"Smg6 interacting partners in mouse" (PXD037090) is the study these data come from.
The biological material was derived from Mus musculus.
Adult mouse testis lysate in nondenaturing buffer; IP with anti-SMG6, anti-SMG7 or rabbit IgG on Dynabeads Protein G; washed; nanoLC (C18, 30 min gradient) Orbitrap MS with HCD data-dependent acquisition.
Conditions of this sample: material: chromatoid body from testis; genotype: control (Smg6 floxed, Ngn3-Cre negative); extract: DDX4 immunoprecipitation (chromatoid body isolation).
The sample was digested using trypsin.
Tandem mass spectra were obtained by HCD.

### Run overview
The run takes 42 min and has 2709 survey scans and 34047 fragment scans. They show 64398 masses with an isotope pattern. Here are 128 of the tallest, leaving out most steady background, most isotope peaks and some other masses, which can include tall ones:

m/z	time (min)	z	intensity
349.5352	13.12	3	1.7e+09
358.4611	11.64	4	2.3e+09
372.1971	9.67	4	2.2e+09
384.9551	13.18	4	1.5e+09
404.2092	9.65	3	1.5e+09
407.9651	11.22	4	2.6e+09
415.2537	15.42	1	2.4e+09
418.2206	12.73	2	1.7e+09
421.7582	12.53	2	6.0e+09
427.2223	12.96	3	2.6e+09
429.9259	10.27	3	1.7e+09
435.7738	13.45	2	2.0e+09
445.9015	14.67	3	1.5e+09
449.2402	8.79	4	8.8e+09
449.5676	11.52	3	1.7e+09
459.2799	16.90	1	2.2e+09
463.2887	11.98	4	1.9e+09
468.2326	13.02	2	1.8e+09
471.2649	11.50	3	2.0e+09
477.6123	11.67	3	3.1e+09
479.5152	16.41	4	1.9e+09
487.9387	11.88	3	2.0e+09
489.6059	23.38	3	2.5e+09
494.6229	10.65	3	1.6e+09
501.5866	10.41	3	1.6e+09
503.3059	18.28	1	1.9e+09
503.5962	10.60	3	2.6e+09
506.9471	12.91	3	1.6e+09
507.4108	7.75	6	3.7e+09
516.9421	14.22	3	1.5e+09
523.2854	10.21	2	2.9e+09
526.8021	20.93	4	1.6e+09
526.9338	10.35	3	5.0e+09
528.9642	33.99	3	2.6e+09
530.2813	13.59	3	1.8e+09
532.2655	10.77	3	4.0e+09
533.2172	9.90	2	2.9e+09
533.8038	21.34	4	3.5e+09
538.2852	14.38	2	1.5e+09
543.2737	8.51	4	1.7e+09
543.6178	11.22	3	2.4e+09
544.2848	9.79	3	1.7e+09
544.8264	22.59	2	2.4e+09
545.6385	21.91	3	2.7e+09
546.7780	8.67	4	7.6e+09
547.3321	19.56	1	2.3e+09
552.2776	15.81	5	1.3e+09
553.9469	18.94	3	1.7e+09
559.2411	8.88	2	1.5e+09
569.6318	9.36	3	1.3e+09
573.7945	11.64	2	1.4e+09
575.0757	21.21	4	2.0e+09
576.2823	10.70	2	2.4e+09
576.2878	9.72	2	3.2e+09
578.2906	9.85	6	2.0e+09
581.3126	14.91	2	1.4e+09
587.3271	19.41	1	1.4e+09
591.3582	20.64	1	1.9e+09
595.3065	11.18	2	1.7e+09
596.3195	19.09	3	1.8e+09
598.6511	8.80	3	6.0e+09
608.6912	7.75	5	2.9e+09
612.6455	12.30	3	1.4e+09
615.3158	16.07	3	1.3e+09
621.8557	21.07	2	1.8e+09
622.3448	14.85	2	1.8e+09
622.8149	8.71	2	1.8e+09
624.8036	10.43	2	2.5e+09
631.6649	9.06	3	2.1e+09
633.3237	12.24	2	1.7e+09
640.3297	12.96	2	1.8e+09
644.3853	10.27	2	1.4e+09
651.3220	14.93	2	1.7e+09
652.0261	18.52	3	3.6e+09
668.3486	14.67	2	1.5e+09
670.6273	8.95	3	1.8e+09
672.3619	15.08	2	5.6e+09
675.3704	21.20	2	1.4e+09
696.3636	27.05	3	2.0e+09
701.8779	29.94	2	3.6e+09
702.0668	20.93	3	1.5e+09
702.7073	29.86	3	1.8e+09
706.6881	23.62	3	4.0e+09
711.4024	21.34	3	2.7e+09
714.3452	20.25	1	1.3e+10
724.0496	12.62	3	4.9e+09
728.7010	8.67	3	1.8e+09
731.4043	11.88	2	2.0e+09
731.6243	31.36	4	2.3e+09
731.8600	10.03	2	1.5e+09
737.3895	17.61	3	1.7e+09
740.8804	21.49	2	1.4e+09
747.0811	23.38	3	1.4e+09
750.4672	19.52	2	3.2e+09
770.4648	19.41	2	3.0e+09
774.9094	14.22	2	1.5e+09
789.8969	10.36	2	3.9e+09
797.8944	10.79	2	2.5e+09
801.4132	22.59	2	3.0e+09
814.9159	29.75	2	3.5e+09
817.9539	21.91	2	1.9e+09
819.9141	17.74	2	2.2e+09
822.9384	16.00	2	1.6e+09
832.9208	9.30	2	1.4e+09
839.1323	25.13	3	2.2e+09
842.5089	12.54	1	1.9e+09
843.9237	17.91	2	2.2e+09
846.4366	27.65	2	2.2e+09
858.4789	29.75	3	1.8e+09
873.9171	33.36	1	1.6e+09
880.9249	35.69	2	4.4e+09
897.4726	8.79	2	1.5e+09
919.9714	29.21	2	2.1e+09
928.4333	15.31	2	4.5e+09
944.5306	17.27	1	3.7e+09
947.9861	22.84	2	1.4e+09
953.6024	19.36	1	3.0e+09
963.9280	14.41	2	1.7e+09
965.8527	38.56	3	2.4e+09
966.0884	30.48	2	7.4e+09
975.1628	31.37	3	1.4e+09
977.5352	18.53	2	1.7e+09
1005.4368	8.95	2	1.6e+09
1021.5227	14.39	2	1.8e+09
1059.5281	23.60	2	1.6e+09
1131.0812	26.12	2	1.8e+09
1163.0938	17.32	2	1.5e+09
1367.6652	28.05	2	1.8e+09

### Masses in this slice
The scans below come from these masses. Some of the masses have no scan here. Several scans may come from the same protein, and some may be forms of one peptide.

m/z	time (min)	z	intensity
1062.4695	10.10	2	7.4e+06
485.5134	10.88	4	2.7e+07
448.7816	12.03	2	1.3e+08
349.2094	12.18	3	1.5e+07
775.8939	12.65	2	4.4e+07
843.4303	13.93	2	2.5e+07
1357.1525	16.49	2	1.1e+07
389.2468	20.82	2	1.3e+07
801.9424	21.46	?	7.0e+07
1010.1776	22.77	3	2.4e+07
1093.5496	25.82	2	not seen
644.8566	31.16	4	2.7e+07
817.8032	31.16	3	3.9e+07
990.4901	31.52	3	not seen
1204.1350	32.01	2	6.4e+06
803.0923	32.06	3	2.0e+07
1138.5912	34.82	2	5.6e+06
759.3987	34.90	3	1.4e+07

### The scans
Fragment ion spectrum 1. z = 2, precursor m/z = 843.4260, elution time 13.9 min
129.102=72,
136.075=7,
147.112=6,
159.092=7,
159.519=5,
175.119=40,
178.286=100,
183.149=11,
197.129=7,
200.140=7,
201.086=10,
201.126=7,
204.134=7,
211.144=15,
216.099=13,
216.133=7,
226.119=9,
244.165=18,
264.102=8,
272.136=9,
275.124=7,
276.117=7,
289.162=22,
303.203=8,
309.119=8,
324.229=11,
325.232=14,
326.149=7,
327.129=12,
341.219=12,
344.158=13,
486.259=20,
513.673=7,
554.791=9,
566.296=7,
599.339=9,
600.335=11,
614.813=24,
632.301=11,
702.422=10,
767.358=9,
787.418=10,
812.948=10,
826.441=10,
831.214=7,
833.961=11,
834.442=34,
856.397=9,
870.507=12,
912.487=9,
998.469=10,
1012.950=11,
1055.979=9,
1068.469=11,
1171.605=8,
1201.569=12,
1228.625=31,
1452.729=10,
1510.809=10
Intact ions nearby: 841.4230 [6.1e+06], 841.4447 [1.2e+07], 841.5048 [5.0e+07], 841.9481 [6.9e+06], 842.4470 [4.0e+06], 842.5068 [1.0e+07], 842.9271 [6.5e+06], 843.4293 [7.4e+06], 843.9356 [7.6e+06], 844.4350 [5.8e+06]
Peak labels: 129.102 y1-H2O, 147.112 y1, 204.134 y2, 216.099 b2, 303.203 y3, 326.149 b3-H2O, 327.129 b3-NH3, 344.158 b3, 614.813 y13^2+, 702.422 y7, 870.507 y9, 1171.605 y12, 1228.625 y13, 1452.729 y15-NH3
Candidates, best first:
1. QSQLGGDEPAGTQLVGK selected as M+1 (0.99)
Source protein: Zinc finger protein 541 (Znf541, Q0GGX2)

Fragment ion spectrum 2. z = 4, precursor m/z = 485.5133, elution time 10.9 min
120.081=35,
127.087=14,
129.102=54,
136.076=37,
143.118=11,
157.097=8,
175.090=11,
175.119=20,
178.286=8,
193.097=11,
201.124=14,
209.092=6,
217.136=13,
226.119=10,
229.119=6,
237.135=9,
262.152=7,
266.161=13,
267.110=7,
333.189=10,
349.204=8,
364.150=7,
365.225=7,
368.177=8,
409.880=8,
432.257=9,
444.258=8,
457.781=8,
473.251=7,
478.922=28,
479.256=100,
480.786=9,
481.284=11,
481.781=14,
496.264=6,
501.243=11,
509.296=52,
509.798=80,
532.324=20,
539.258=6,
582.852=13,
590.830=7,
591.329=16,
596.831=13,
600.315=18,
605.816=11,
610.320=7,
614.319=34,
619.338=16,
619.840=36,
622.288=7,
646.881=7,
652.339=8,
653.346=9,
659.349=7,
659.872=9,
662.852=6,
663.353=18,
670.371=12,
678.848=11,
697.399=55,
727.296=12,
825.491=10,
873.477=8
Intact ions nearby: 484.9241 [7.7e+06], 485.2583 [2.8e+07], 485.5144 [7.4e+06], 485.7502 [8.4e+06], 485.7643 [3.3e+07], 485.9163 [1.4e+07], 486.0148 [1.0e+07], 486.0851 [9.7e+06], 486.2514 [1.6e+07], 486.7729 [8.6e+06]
Peak labels: 120.081 F immonium, 175.119 y1, 226.119 b2-NH3, 262.152 y2, 333.189 y3, 349.204 y7^2+, 368.177 int(MVH), 432.257 y4, 473.251 a5, 481.781 y9^2+, 501.243 b5, 596.831 y11^2+, 600.315 b6, 670.371 y12^2+, 697.399 y7, 825.491 y8
Candidates, best first:
1. NKGSNVFMVHKPPAVASR (0.99)
Source protein: Zinc finger protein 541 (Znf541, Q0GGX2)

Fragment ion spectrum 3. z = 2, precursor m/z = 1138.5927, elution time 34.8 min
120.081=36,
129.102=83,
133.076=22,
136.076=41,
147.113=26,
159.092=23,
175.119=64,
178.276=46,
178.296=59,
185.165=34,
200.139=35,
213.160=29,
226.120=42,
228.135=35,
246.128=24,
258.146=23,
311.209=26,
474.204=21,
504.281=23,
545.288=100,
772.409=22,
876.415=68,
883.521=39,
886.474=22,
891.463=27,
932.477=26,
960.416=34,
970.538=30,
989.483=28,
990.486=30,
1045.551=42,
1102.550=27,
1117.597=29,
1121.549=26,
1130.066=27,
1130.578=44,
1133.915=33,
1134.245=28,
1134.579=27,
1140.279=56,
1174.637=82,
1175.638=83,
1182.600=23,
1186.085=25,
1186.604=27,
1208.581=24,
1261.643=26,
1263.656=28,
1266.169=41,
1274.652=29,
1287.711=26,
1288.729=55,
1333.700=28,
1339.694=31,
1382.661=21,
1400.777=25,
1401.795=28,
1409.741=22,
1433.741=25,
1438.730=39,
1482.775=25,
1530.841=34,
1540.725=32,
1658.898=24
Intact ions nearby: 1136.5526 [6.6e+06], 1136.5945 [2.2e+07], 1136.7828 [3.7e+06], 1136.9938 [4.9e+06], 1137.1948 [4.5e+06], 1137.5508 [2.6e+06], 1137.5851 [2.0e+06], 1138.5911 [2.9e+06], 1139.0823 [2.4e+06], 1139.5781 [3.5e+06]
Peak labels: 120.081 F immonium, 175.119 y1, 545.288 y4, 883.521 y7, 970.538 y8, 1102.550 b10, 1117.597 y9, 1130.066 precursor-NH3^2+, 1174.637 y10, 1175.638 y10 iso1, 1287.711 y11
Candidates, best first:
1. TGSEMLQELLGFSPLKPLC(cam)R (0.90)
Source protein: Nucleolar protein 9 (Nop9, Q8BMC4)

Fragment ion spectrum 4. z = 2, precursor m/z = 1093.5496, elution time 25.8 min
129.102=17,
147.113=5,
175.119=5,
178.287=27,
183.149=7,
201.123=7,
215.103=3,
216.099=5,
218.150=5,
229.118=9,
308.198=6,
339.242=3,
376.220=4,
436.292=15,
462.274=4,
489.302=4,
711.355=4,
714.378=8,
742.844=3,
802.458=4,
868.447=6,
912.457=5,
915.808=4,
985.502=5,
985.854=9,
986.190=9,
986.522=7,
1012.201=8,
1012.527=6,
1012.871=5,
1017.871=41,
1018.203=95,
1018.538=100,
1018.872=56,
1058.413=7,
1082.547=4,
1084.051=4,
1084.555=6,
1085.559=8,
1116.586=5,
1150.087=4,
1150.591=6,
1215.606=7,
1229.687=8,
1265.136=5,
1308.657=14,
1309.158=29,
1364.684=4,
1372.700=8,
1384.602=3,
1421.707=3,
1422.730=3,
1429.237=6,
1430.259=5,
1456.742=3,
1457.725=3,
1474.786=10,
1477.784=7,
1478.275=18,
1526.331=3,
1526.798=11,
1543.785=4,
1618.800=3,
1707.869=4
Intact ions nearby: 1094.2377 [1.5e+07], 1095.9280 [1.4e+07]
Peak labels: 129.102 y1-H2O, 147.113 y1, 201.123 y2-NH3, 216.099 b2, 218.150 y2, 462.274 y4, 1084.555 precursor-H2O^2+, 1384.602 b12
Candidates, best first:
1. SQESLVSHEQMQVLQMIAK (0.60)
Source protein: Zinc finger protein 541 (Znf541, Q0GGX2), if the peptide is right

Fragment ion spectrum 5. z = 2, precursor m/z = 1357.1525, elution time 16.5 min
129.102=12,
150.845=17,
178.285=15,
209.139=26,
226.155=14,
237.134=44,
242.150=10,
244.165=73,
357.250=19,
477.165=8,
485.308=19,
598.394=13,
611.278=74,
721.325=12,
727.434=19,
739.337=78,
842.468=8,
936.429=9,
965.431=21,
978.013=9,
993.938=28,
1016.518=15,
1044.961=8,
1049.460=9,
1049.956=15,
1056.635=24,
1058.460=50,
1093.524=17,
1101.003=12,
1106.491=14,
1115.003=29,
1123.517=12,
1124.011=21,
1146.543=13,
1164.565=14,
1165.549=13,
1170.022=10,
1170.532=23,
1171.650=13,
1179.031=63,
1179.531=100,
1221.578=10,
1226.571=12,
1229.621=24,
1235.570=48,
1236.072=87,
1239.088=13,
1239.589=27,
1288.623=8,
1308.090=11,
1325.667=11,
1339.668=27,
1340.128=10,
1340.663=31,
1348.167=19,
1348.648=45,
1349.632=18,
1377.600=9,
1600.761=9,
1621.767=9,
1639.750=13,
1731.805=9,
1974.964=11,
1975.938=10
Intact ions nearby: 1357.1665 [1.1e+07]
Peak labels: 129.102 y1-H2O, 209.139 a2, 226.155 y2-H2O, 237.134 b2, 242.150 int(IQ), 244.165 y2, 357.250 y3, 477.165 int(ETMD), 485.308 y4, 598.394 y5, 611.278 b6, 721.325 b7-H2O, 727.434 y6, 739.337 b7, 842.468 y7, 936.429 b18^2+, 965.431 b9, 993.938 b19^2+, 1049.460 b20-H2O^2+, 1049.956 b20-NH3^2+, 1058.460 b20^2+, 1093.524 b10, 1106.491 b21-NH3^2+, 1115.003 b21^2+, 1146.543 b11-H2O, 1164.565 b11, 1170.022 b22-H2O^2+, 1170.532 b22-H2O^2+ iso1, 1179.031 b22^2+, 1179.531 b22^2+ iso1, 1226.571 b23-H2O^2+, 1235.570 b23^2+, 1236.072 b23^2+ iso1, 1239.088 y23^2+, 1239.589 y23^2+ iso1, 1288.623 y24^2+, 1348.648 precursor-NH3^2+, 1639.750 b16, 1974.964 y18
Candidates, best first:
1. HVGTTDQPEKASSTAETMDEIQIPK (0.99)
Source protein: RNA helicase Mov10l1 (Mov10l1, Q99MV5)

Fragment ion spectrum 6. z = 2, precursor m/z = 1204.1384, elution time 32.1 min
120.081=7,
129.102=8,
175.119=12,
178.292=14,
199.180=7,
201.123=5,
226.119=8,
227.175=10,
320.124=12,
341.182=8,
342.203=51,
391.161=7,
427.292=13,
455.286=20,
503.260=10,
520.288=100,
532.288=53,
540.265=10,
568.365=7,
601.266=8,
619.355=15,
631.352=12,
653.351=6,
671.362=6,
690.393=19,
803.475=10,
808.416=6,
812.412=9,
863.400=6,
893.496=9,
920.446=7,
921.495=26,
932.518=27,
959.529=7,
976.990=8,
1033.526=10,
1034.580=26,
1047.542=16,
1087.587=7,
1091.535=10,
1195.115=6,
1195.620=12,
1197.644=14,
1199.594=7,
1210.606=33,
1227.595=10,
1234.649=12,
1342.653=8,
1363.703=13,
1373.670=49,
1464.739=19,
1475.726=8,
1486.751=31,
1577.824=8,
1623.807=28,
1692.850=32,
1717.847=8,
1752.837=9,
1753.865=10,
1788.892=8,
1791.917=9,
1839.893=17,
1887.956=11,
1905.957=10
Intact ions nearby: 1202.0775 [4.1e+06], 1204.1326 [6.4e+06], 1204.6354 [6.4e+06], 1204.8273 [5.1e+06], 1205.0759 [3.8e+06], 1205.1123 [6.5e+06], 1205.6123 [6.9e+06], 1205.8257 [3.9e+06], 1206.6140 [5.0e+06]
Peak labels: 120.081 F immonium, 175.119 y1, 199.180 a2, 201.123 int(LS), 227.175 b2, 342.203 b3, 427.292 a4, 455.286 b4, 503.260 y4-NH3, 520.288 y4, 568.365 b5, 619.355 y5, 690.393 y6, 803.475 y7, 812.412 y13^2+, 920.446 y15^2+, 921.495 b8, 932.518 y8, 976.990 y16^2+, 1033.526 y17^2+, 1034.580 b9, 1047.542 y9, 1195.115 precursor-H2O^2+, 1195.620 precursor-NH3^2+, 1197.644 b10, 1210.606 y10, 1373.670 y11, 1475.726 b12, 1486.751 y12, 1623.807 y13, 1717.847 b14, 1752.837 y14, 1788.892 b15, 1839.893 y15, 1887.956 b16
Candidates, best first:
1. LLDILSEHLYYDEIAVPFTR (0.90)
Source protein: B-TFIID TATA-box binding protein associated factor 1 (Btaf1, E9QAE3)
Further peaks fit a co-eluting peptide: FDGALNVDLTEFQTNLVPYPR, charge 2, m/z 1205.10; its peaks: 320.124 b3, 391.161 b4, 532.288 y4, 631.352 y5, 959.529 y8, 1087.587 y9, 1234.649 y10, 1363.703 y11, 1464.739 y12, 1577.824 y13, 1692.850 y14, 1791.917 y15, 1905.957 y16

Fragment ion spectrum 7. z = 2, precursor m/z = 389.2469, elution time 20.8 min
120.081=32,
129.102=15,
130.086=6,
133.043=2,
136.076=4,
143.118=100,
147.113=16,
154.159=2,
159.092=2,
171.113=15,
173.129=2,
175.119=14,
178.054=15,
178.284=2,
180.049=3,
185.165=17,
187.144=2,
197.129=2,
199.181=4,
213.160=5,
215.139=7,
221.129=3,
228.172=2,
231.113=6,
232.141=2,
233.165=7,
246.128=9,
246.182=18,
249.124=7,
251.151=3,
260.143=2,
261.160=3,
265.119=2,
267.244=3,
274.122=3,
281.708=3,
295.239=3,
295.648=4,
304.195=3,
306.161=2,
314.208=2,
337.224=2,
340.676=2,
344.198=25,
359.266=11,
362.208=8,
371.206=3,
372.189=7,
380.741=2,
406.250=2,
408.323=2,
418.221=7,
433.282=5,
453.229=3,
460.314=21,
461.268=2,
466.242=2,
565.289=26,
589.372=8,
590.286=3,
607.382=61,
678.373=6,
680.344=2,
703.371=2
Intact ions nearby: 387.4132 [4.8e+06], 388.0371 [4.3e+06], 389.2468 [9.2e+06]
Peak labels: 120.081 F immonium, 129.102 y1-H2O, 130.086 y1-NH3, 143.118 a2, 147.113 y1, 171.113 b2, 185.165 int(LV-CO), 187.144 int(TL-CO), 197.129 int(TL-H2O), 213.160 int(LV), 215.139 int(TL), 221.129 int(FT-CO), 228.172 y2-H2O, 231.113 int(FT-H2O), 233.165 int(LF-CO), 246.182 y2, 249.124 int(FT), 261.160 int(LF), 304.195 y5^2+, 314.208 int(TLV), 344.198 int(LFT-H2O), 359.266 y3, 362.208 int(LFT), 460.314 y4, 589.372 y5-H2O, 607.382 y5
Candidates, best first:
1. GLFTLVK (0.99)
Source protein: Rab GTPase-activating protein 1-like (Rabgap1l, A6H6A9)

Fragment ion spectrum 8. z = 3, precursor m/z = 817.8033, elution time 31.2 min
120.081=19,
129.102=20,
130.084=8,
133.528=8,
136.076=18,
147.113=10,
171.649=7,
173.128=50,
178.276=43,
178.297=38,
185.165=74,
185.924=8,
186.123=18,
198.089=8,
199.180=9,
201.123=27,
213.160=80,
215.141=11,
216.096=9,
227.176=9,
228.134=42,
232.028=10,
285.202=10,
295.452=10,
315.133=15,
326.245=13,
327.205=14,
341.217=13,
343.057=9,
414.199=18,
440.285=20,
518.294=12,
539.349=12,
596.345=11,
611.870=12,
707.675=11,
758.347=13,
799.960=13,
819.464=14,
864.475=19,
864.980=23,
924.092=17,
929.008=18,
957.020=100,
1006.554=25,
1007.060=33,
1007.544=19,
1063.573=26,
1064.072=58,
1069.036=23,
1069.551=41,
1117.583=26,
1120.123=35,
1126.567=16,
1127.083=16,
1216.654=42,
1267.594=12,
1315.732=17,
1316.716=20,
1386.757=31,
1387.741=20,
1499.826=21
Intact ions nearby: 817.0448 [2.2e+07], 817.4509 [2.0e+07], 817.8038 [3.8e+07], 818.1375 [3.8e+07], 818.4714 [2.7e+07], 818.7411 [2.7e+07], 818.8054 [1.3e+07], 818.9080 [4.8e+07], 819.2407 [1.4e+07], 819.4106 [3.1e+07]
Peak labels: 129.102 y1-H2O, 130.084 y1-NH3, 147.113 y1, 185.165 a2, 199.180 int(LL-CO), 213.160 b2, 227.176 int(LL), 228.134 int(LN), 315.133 int(GQE), 326.245 b3, 327.205 int(LNV), 341.217 int(LLN), 414.199 int(VGQE), 440.285 b4, 518.294 y5, 539.349 b5, 799.960 y15^2+, 864.475 y16^2+, 864.980 y16^2+ iso1, 957.020 y18^2+, 1006.554 y19^2+, 1007.060 y19^2+ iso1, 1063.573 y20^2+, 1064.072 y20^2+ iso1, 1117.583 y10, 1120.123 y21^2+, 1216.654 y11, 1315.732 y12, 1386.757 y13, 1499.826 y14
Candidates, best first:
1. VLLNVGQEVIAVVEENKVSNGLK (0.90)
Source protein: RNA helicase Mov10l1 (Mov10l1, Q99MV5)

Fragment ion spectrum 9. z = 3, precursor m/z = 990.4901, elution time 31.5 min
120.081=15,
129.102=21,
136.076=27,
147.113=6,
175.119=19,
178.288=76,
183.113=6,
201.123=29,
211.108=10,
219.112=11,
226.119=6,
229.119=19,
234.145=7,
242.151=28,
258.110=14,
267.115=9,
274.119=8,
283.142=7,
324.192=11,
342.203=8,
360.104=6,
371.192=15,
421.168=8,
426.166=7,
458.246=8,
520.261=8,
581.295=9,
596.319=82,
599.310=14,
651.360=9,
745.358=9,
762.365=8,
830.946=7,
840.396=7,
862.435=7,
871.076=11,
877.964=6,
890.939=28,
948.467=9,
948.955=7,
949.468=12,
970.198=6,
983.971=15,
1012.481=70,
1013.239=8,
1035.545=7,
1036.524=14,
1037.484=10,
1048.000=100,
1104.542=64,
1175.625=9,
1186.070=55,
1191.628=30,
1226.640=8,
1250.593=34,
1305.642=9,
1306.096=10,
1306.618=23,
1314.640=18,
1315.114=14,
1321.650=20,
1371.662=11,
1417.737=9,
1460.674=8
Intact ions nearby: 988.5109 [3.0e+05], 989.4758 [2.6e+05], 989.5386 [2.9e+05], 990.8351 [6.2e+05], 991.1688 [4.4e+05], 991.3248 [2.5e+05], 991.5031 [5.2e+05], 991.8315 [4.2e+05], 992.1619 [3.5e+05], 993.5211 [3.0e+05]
Peak labels: 120.081 F immonium, 136.076 Y immonium, 175.119 y1, 201.123 a2, 211.108 b2-H2O, 229.119 b2, 242.151 int(LQ), 258.110 int(QE), 324.192 b3-H2O, 342.203 b3, 371.192 int(LQE), 421.168 int(QEY), 581.295 b5-H2O, 596.319 y10^2+, 599.310 b5, 651.360 y5, 762.365 b6, 890.939 y15^2+, 983.971 y17^2+, 1012.481 y18^2+, 1048.000 y19^2+, 1104.542 y20^2+, 1186.070 y21^2+, 1191.628 y10, 1250.593 y22^2+, 1306.096 y23-NH3^2+
Candidates, best first:
1. EVLQEYIAGADTIMEDPATRDFVVMR (0.90)
Source protein: B-TFIID TATA-box binding protein associated factor 1 (Btaf1, E9QAE3)

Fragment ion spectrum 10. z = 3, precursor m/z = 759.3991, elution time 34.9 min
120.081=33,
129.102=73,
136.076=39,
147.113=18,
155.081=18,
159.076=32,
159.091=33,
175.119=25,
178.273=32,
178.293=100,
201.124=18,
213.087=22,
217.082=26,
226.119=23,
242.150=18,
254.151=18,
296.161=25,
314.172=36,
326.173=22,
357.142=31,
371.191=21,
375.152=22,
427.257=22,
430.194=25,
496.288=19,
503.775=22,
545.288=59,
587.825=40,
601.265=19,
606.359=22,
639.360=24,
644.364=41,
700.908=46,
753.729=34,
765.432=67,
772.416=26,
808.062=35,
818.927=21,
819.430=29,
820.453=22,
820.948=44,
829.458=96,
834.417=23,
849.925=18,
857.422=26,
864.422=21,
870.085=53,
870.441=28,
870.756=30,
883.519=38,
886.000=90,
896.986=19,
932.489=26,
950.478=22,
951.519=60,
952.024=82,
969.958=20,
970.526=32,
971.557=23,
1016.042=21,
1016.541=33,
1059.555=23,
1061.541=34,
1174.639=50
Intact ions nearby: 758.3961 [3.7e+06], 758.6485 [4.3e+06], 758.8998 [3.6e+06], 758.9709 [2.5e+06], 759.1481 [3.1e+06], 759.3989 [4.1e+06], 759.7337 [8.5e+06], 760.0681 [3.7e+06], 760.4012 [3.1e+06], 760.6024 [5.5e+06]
Same neutral mass as scan 3, in a different charge state and at about the same time. Shared peaks include that scan's y1, y4, y7 and y10.
Peak labels: 120.081 F immonium, 159.076 b2, 175.119 y1, 217.082 int(SE), 242.150 int(LQ), 357.142 b4-H2O, 371.191 int(LQE), 375.152 b4, 545.288 y4, 587.825 y10^2+, 601.265 b6-H2O, 644.364 y11^2+, 700.908 y12^2+, 753.729 precursor-NH3^3+, 765.432 y13^2+, 820.453 y14-H2O^2+, 820.948 y14-NH3^2+, 829.458 y14^2+, 883.519 y7, 886.000 y15^2+, 951.519 y16^2+, 952.024 y16^2+ iso1, 1016.042 y17^2+, 1016.541 y17^2+ iso1, 1059.555 y18^2+, 1174.639 y10
Candidates, best first:
1. TGSEMLQELLGFSPLKPLC(cam)R (0.99)
Source protein: Nucleolar protein 9 (Nop9, Q8BMC4)

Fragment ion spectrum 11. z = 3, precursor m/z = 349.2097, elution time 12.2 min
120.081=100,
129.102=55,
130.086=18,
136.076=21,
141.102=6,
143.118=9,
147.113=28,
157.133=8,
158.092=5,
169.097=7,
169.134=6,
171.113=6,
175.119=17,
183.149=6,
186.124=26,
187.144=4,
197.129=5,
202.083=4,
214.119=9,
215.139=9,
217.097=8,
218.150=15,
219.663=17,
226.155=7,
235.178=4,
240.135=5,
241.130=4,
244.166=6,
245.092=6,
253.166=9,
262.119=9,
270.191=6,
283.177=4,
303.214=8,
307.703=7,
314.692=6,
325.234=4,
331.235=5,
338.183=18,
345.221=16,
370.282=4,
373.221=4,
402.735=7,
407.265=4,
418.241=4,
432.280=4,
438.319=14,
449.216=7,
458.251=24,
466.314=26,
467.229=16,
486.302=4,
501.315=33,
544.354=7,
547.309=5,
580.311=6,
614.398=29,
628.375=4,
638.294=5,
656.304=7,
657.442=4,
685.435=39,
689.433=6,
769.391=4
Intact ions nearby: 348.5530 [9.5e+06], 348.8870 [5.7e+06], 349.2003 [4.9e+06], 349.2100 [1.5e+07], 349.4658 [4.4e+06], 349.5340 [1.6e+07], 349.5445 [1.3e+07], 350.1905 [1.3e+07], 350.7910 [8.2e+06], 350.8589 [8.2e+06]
Peak labels: 120.081 F immonium, 129.102 y1-H2O, 130.086 y1-NH3, 147.113 y1, 226.155 y2-H2O, 244.166 y2, 245.092 b2-NH3, 262.119 b2, 307.703 y5^2+, 501.315 y4, 614.398 y5, 685.435 y6
Candidates, best first:
1. FNVAITRPK (0.99)
Source protein: RNA helicase Mov10l1 (Mov10l1, Q99MV5)

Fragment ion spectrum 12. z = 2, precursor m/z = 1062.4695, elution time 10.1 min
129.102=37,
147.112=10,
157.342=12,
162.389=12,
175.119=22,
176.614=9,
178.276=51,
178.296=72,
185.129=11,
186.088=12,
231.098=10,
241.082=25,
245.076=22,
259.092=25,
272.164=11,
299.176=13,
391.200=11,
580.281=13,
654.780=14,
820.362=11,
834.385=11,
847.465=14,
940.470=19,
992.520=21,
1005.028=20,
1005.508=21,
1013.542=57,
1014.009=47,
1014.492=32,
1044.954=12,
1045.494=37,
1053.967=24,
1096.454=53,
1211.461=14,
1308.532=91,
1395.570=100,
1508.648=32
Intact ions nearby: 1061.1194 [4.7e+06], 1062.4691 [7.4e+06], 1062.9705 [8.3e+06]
Peak labels: 175.119 y1, 185.129 b2, 299.176 b3, 391.200 y3, 654.780 y11^2+, 1053.967 precursor-NH3^2+, 1096.454 y9, 1211.461 y10, 1308.532 y11, 1395.570 y12, 1508.648 y13
Candidates, best first:
1. LANSTEISPDGC(cam)AC(cam)KEESR (0.99)
Source protein: RNA helicase Mov10l1 (Mov10l1, Q99MV5)

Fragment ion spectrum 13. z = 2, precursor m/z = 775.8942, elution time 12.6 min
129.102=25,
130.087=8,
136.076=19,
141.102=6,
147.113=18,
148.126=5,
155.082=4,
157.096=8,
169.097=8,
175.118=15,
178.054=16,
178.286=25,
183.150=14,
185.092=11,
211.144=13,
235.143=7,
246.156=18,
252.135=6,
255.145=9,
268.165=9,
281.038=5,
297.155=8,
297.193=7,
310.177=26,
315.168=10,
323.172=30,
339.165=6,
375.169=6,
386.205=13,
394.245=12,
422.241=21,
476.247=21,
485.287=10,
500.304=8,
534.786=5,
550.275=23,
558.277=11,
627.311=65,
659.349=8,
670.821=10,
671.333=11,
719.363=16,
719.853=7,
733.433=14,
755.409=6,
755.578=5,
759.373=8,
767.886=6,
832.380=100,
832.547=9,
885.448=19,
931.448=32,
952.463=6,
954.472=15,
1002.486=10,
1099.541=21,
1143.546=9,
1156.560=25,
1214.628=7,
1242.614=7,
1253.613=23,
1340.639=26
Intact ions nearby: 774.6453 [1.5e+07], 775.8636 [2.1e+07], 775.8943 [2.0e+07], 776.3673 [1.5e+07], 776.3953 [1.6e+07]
Peak labels: 129.102 int(VG-CO), 141.102 int(PA-CO), 155.082 int(PG), 157.096 int(VG), 169.097 int(PA), 175.118 y1, 183.150 a2, 185.092 int(PS), 211.144 b2, 246.156 y2, 252.135 int(PGP), 268.165 int(PAV), 323.172 int(PGPA), 339.165 int(PSPG), 422.241 int(PGPAV), 476.247 y4, 550.275 y11^2+, 627.311 y13^2+, 670.821 y14^2+, 832.380 y8, 931.448 y9, 1002.486 y10, 1099.541 y11, 1156.560 y12, 1253.613 y13, 1340.639 y14
Candidates, best first:
1. IPSPGPAVGPSDTEAR (0.99)
Source protein: Zinc finger protein 541 (Znf541, Q0GGX2)

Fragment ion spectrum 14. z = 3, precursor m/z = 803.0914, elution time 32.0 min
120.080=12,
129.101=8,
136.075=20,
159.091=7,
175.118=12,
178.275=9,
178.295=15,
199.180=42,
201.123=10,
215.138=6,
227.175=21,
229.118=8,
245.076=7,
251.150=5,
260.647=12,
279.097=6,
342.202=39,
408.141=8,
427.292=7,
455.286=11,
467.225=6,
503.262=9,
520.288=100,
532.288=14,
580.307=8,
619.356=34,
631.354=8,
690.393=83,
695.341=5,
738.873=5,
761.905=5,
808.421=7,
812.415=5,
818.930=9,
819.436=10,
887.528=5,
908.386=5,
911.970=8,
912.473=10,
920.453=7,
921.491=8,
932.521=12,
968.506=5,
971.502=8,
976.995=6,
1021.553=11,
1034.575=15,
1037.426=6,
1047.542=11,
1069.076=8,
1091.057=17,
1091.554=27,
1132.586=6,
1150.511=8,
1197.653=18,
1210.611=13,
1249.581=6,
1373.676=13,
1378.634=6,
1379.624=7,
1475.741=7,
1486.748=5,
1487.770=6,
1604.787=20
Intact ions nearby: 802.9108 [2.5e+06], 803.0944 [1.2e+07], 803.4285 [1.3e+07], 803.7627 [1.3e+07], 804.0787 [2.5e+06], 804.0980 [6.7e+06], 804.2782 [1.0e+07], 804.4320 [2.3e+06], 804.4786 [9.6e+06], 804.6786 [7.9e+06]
Same neutral mass as scan 6, at another charge and at about the same time. Recurring here: that scan's y8, y9, y10, y11, y12, y13^2+, y15^2+ and y16^2+.
Peak labels: 120.080 F immonium, 136.075 Y immonium, 175.118 y1, 199.180 a2, 201.123 int(LS), 227.175 b2, 229.118 int(LD), 245.076 int(DE), 251.150 int(HL), 260.647 y4^2+, 279.097 int(YD), 342.202 b3, 408.141 int(YDE), 427.292 a4, 455.286 b4, 467.225 int(LSEH), 503.262 y4-NH3, 520.288 y4, 619.356 y5, 690.393 y6, 812.415 y13^2+, 920.453 y15^2+, 921.491 b8, 932.521 y8, 976.995 y16^2+, 1034.575 b9, 1047.542 y9, 1091.057 y18^2+, 1091.554 y18^2+ iso1, 1197.653 b10, 1210.611 y10, 1373.676 y11, 1475.741 b12, 1486.748 y12, 1604.787 b13
Candidates, best first:
1. LLDILSEHLYYDEIAVPFTR (0.99)
Source protein: B-TFIID TATA-box binding protein associated factor 1 (Btaf1, E9QAE3)

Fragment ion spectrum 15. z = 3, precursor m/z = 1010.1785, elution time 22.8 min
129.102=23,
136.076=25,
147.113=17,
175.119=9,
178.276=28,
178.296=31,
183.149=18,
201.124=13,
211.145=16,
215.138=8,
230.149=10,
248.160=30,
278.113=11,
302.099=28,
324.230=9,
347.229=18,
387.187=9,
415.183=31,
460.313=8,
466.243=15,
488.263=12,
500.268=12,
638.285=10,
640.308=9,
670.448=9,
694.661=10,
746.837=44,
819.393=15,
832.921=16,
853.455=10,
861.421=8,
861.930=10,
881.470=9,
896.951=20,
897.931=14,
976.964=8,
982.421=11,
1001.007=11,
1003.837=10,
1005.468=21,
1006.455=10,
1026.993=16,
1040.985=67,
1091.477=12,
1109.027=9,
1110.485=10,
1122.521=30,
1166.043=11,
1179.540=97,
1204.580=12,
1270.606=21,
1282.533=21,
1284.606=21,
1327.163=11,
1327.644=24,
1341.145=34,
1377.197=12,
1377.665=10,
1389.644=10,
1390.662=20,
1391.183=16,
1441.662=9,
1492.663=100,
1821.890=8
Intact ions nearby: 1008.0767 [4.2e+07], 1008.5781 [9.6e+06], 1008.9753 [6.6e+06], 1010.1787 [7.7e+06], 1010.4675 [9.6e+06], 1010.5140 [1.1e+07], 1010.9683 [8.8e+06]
Peak labels: 129.102 y1-H2O, 136.076 Y immonium, 147.113 y1, 230.149 y2-H2O, 248.160 y2, 324.230 int(PLL), 347.229 y3, 460.313 y4, 488.263 b4, 670.448 y6, 832.921 b14^2+, 861.421 b15^2+, 861.930 b15^2+ iso1, 896.951 b16^2+, 976.964 b17^2+, 1003.837 precursor-H2O^3+, 1005.468 b18^2+, 1040.985 b19^2+, 1122.521 b20^2+, 1179.540 b21^2+, 1284.606 b23^2+, 1341.145 b24^2+, 1390.662 b25^2+
Candidates, best first:
1. LMSRPAYLRDENAFGAC(cam)GAYNPLLVTK selected as M+1 (0.99)
Source protein: RNA helicase Mov10l1 (Mov10l1, Q99MV5)

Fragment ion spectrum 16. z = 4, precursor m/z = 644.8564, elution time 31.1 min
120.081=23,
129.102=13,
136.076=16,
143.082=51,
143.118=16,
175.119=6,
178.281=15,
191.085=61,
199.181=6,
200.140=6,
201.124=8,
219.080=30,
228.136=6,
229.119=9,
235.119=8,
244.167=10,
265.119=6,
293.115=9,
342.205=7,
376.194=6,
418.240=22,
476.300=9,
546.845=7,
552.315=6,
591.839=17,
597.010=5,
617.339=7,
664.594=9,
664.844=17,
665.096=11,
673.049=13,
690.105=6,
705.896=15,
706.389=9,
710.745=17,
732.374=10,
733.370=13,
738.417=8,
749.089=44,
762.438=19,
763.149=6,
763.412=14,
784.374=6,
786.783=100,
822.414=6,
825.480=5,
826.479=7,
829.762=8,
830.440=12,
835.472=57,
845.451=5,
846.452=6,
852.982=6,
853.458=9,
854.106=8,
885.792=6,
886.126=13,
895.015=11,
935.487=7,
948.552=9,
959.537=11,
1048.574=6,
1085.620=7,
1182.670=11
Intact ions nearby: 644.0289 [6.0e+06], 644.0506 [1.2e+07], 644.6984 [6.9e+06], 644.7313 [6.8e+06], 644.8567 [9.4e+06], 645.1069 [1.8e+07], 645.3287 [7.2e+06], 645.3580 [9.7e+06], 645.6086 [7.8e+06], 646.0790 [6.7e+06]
Peak labels: 136.076 Y immonium, 175.119 y1, 191.085 a2, 201.124 int(VT), 219.080 b2, 229.119 int(LD), 235.119 int(PH), 265.119 int(TY), 342.205 int(LDI), 418.240 y7^2+, 476.300 int(LKPH), 552.315 y4, 591.839 y10^2+, 597.010 y15^3+, 673.049 y17^3+, 710.745 y18^3+, 738.417 y6, 749.089 y19^3+, 786.783 y20^3+, 826.479 y14^2+, 835.472 y7, 895.015 y15^2+, 948.552 y8, 959.537 y16^2+, 1085.620 y9, 1182.670 y10
Candidates, best first:
1. SMLDIVEHDLLKPHLPSVTYLR (0.90)
Source protein: B-TFIID TATA-box binding protein associated factor 1 (Btaf1, E9QAE3)

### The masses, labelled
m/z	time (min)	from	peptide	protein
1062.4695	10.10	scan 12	LANSTEISPDGC(cam)AC(cam)KEESR	Mov10l1
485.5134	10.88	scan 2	NKGSNVFMVHKPPAVASR	Znf541
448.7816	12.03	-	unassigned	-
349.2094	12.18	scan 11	FNVAITRPK	Mov10l1
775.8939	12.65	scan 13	IPSPGPAVGPSDTEAR	Znf541
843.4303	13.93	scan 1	QSQLGGDEPAGTQLVGK selected as M+1	Znf541
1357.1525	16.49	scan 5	HVGTTDQPEKASSTAETMDEIQIPK	Mov10l1
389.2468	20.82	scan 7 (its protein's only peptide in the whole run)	GLFTLVK	Rabgap1l (rests on one peptide)
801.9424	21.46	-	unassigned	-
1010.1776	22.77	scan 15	LMSRPAYLRDENAFGAC(cam)GAYNPLLVTK selected as M+1	Mov10l1
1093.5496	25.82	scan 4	SQESLVSHEQMQVLQMIAK (uncertain)	Znf541, if the peptide is right
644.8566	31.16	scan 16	SMLDIVEHDLLKPHLPSVTYLR	Btaf1
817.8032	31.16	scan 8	VLLNVGQEVIAVVEENKVSNGLK	Mov10l1
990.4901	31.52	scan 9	EVLQEYIAGADTIMEDPATRDFVVMR	Btaf1
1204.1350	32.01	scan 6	LLDILSEHLYYDEIAVPFTR	Btaf1
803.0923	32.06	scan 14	LLDILSEHLYYDEIAVPFTR	Btaf1
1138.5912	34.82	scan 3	TGSEMLQELLGFSPLKPLC(cam)R	Nop9
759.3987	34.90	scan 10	TGSEMLQELLGFSPLKPLC(cam)R	Nop9

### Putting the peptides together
- Scans 1, 2 and 13: 3 peptides of Zinc finger protein 541 (Znf541, Q0GGX2). These scans cover residues 287-302, 426-443 and 696-712 of its 1363 residues. Scan 4 may belong here too.
- Scans 5, 8, 11, 12 and 15: 5 peptides of RNA helicase Mov10l1 (Mov10l1, Q99MV5). These scans cover residues 17-39, 310-328, 712-736, 943-969 and 1134-1142 of its 1187 residues.
- Scans 6, 9, 14 and 16: 3 peptides of B-TFIID TATA-box binding protein associated factor 1 (Btaf1, E9QAE3). These scans cover residues 650-675, 753-772 and 1654-1675 of its 1848 residues.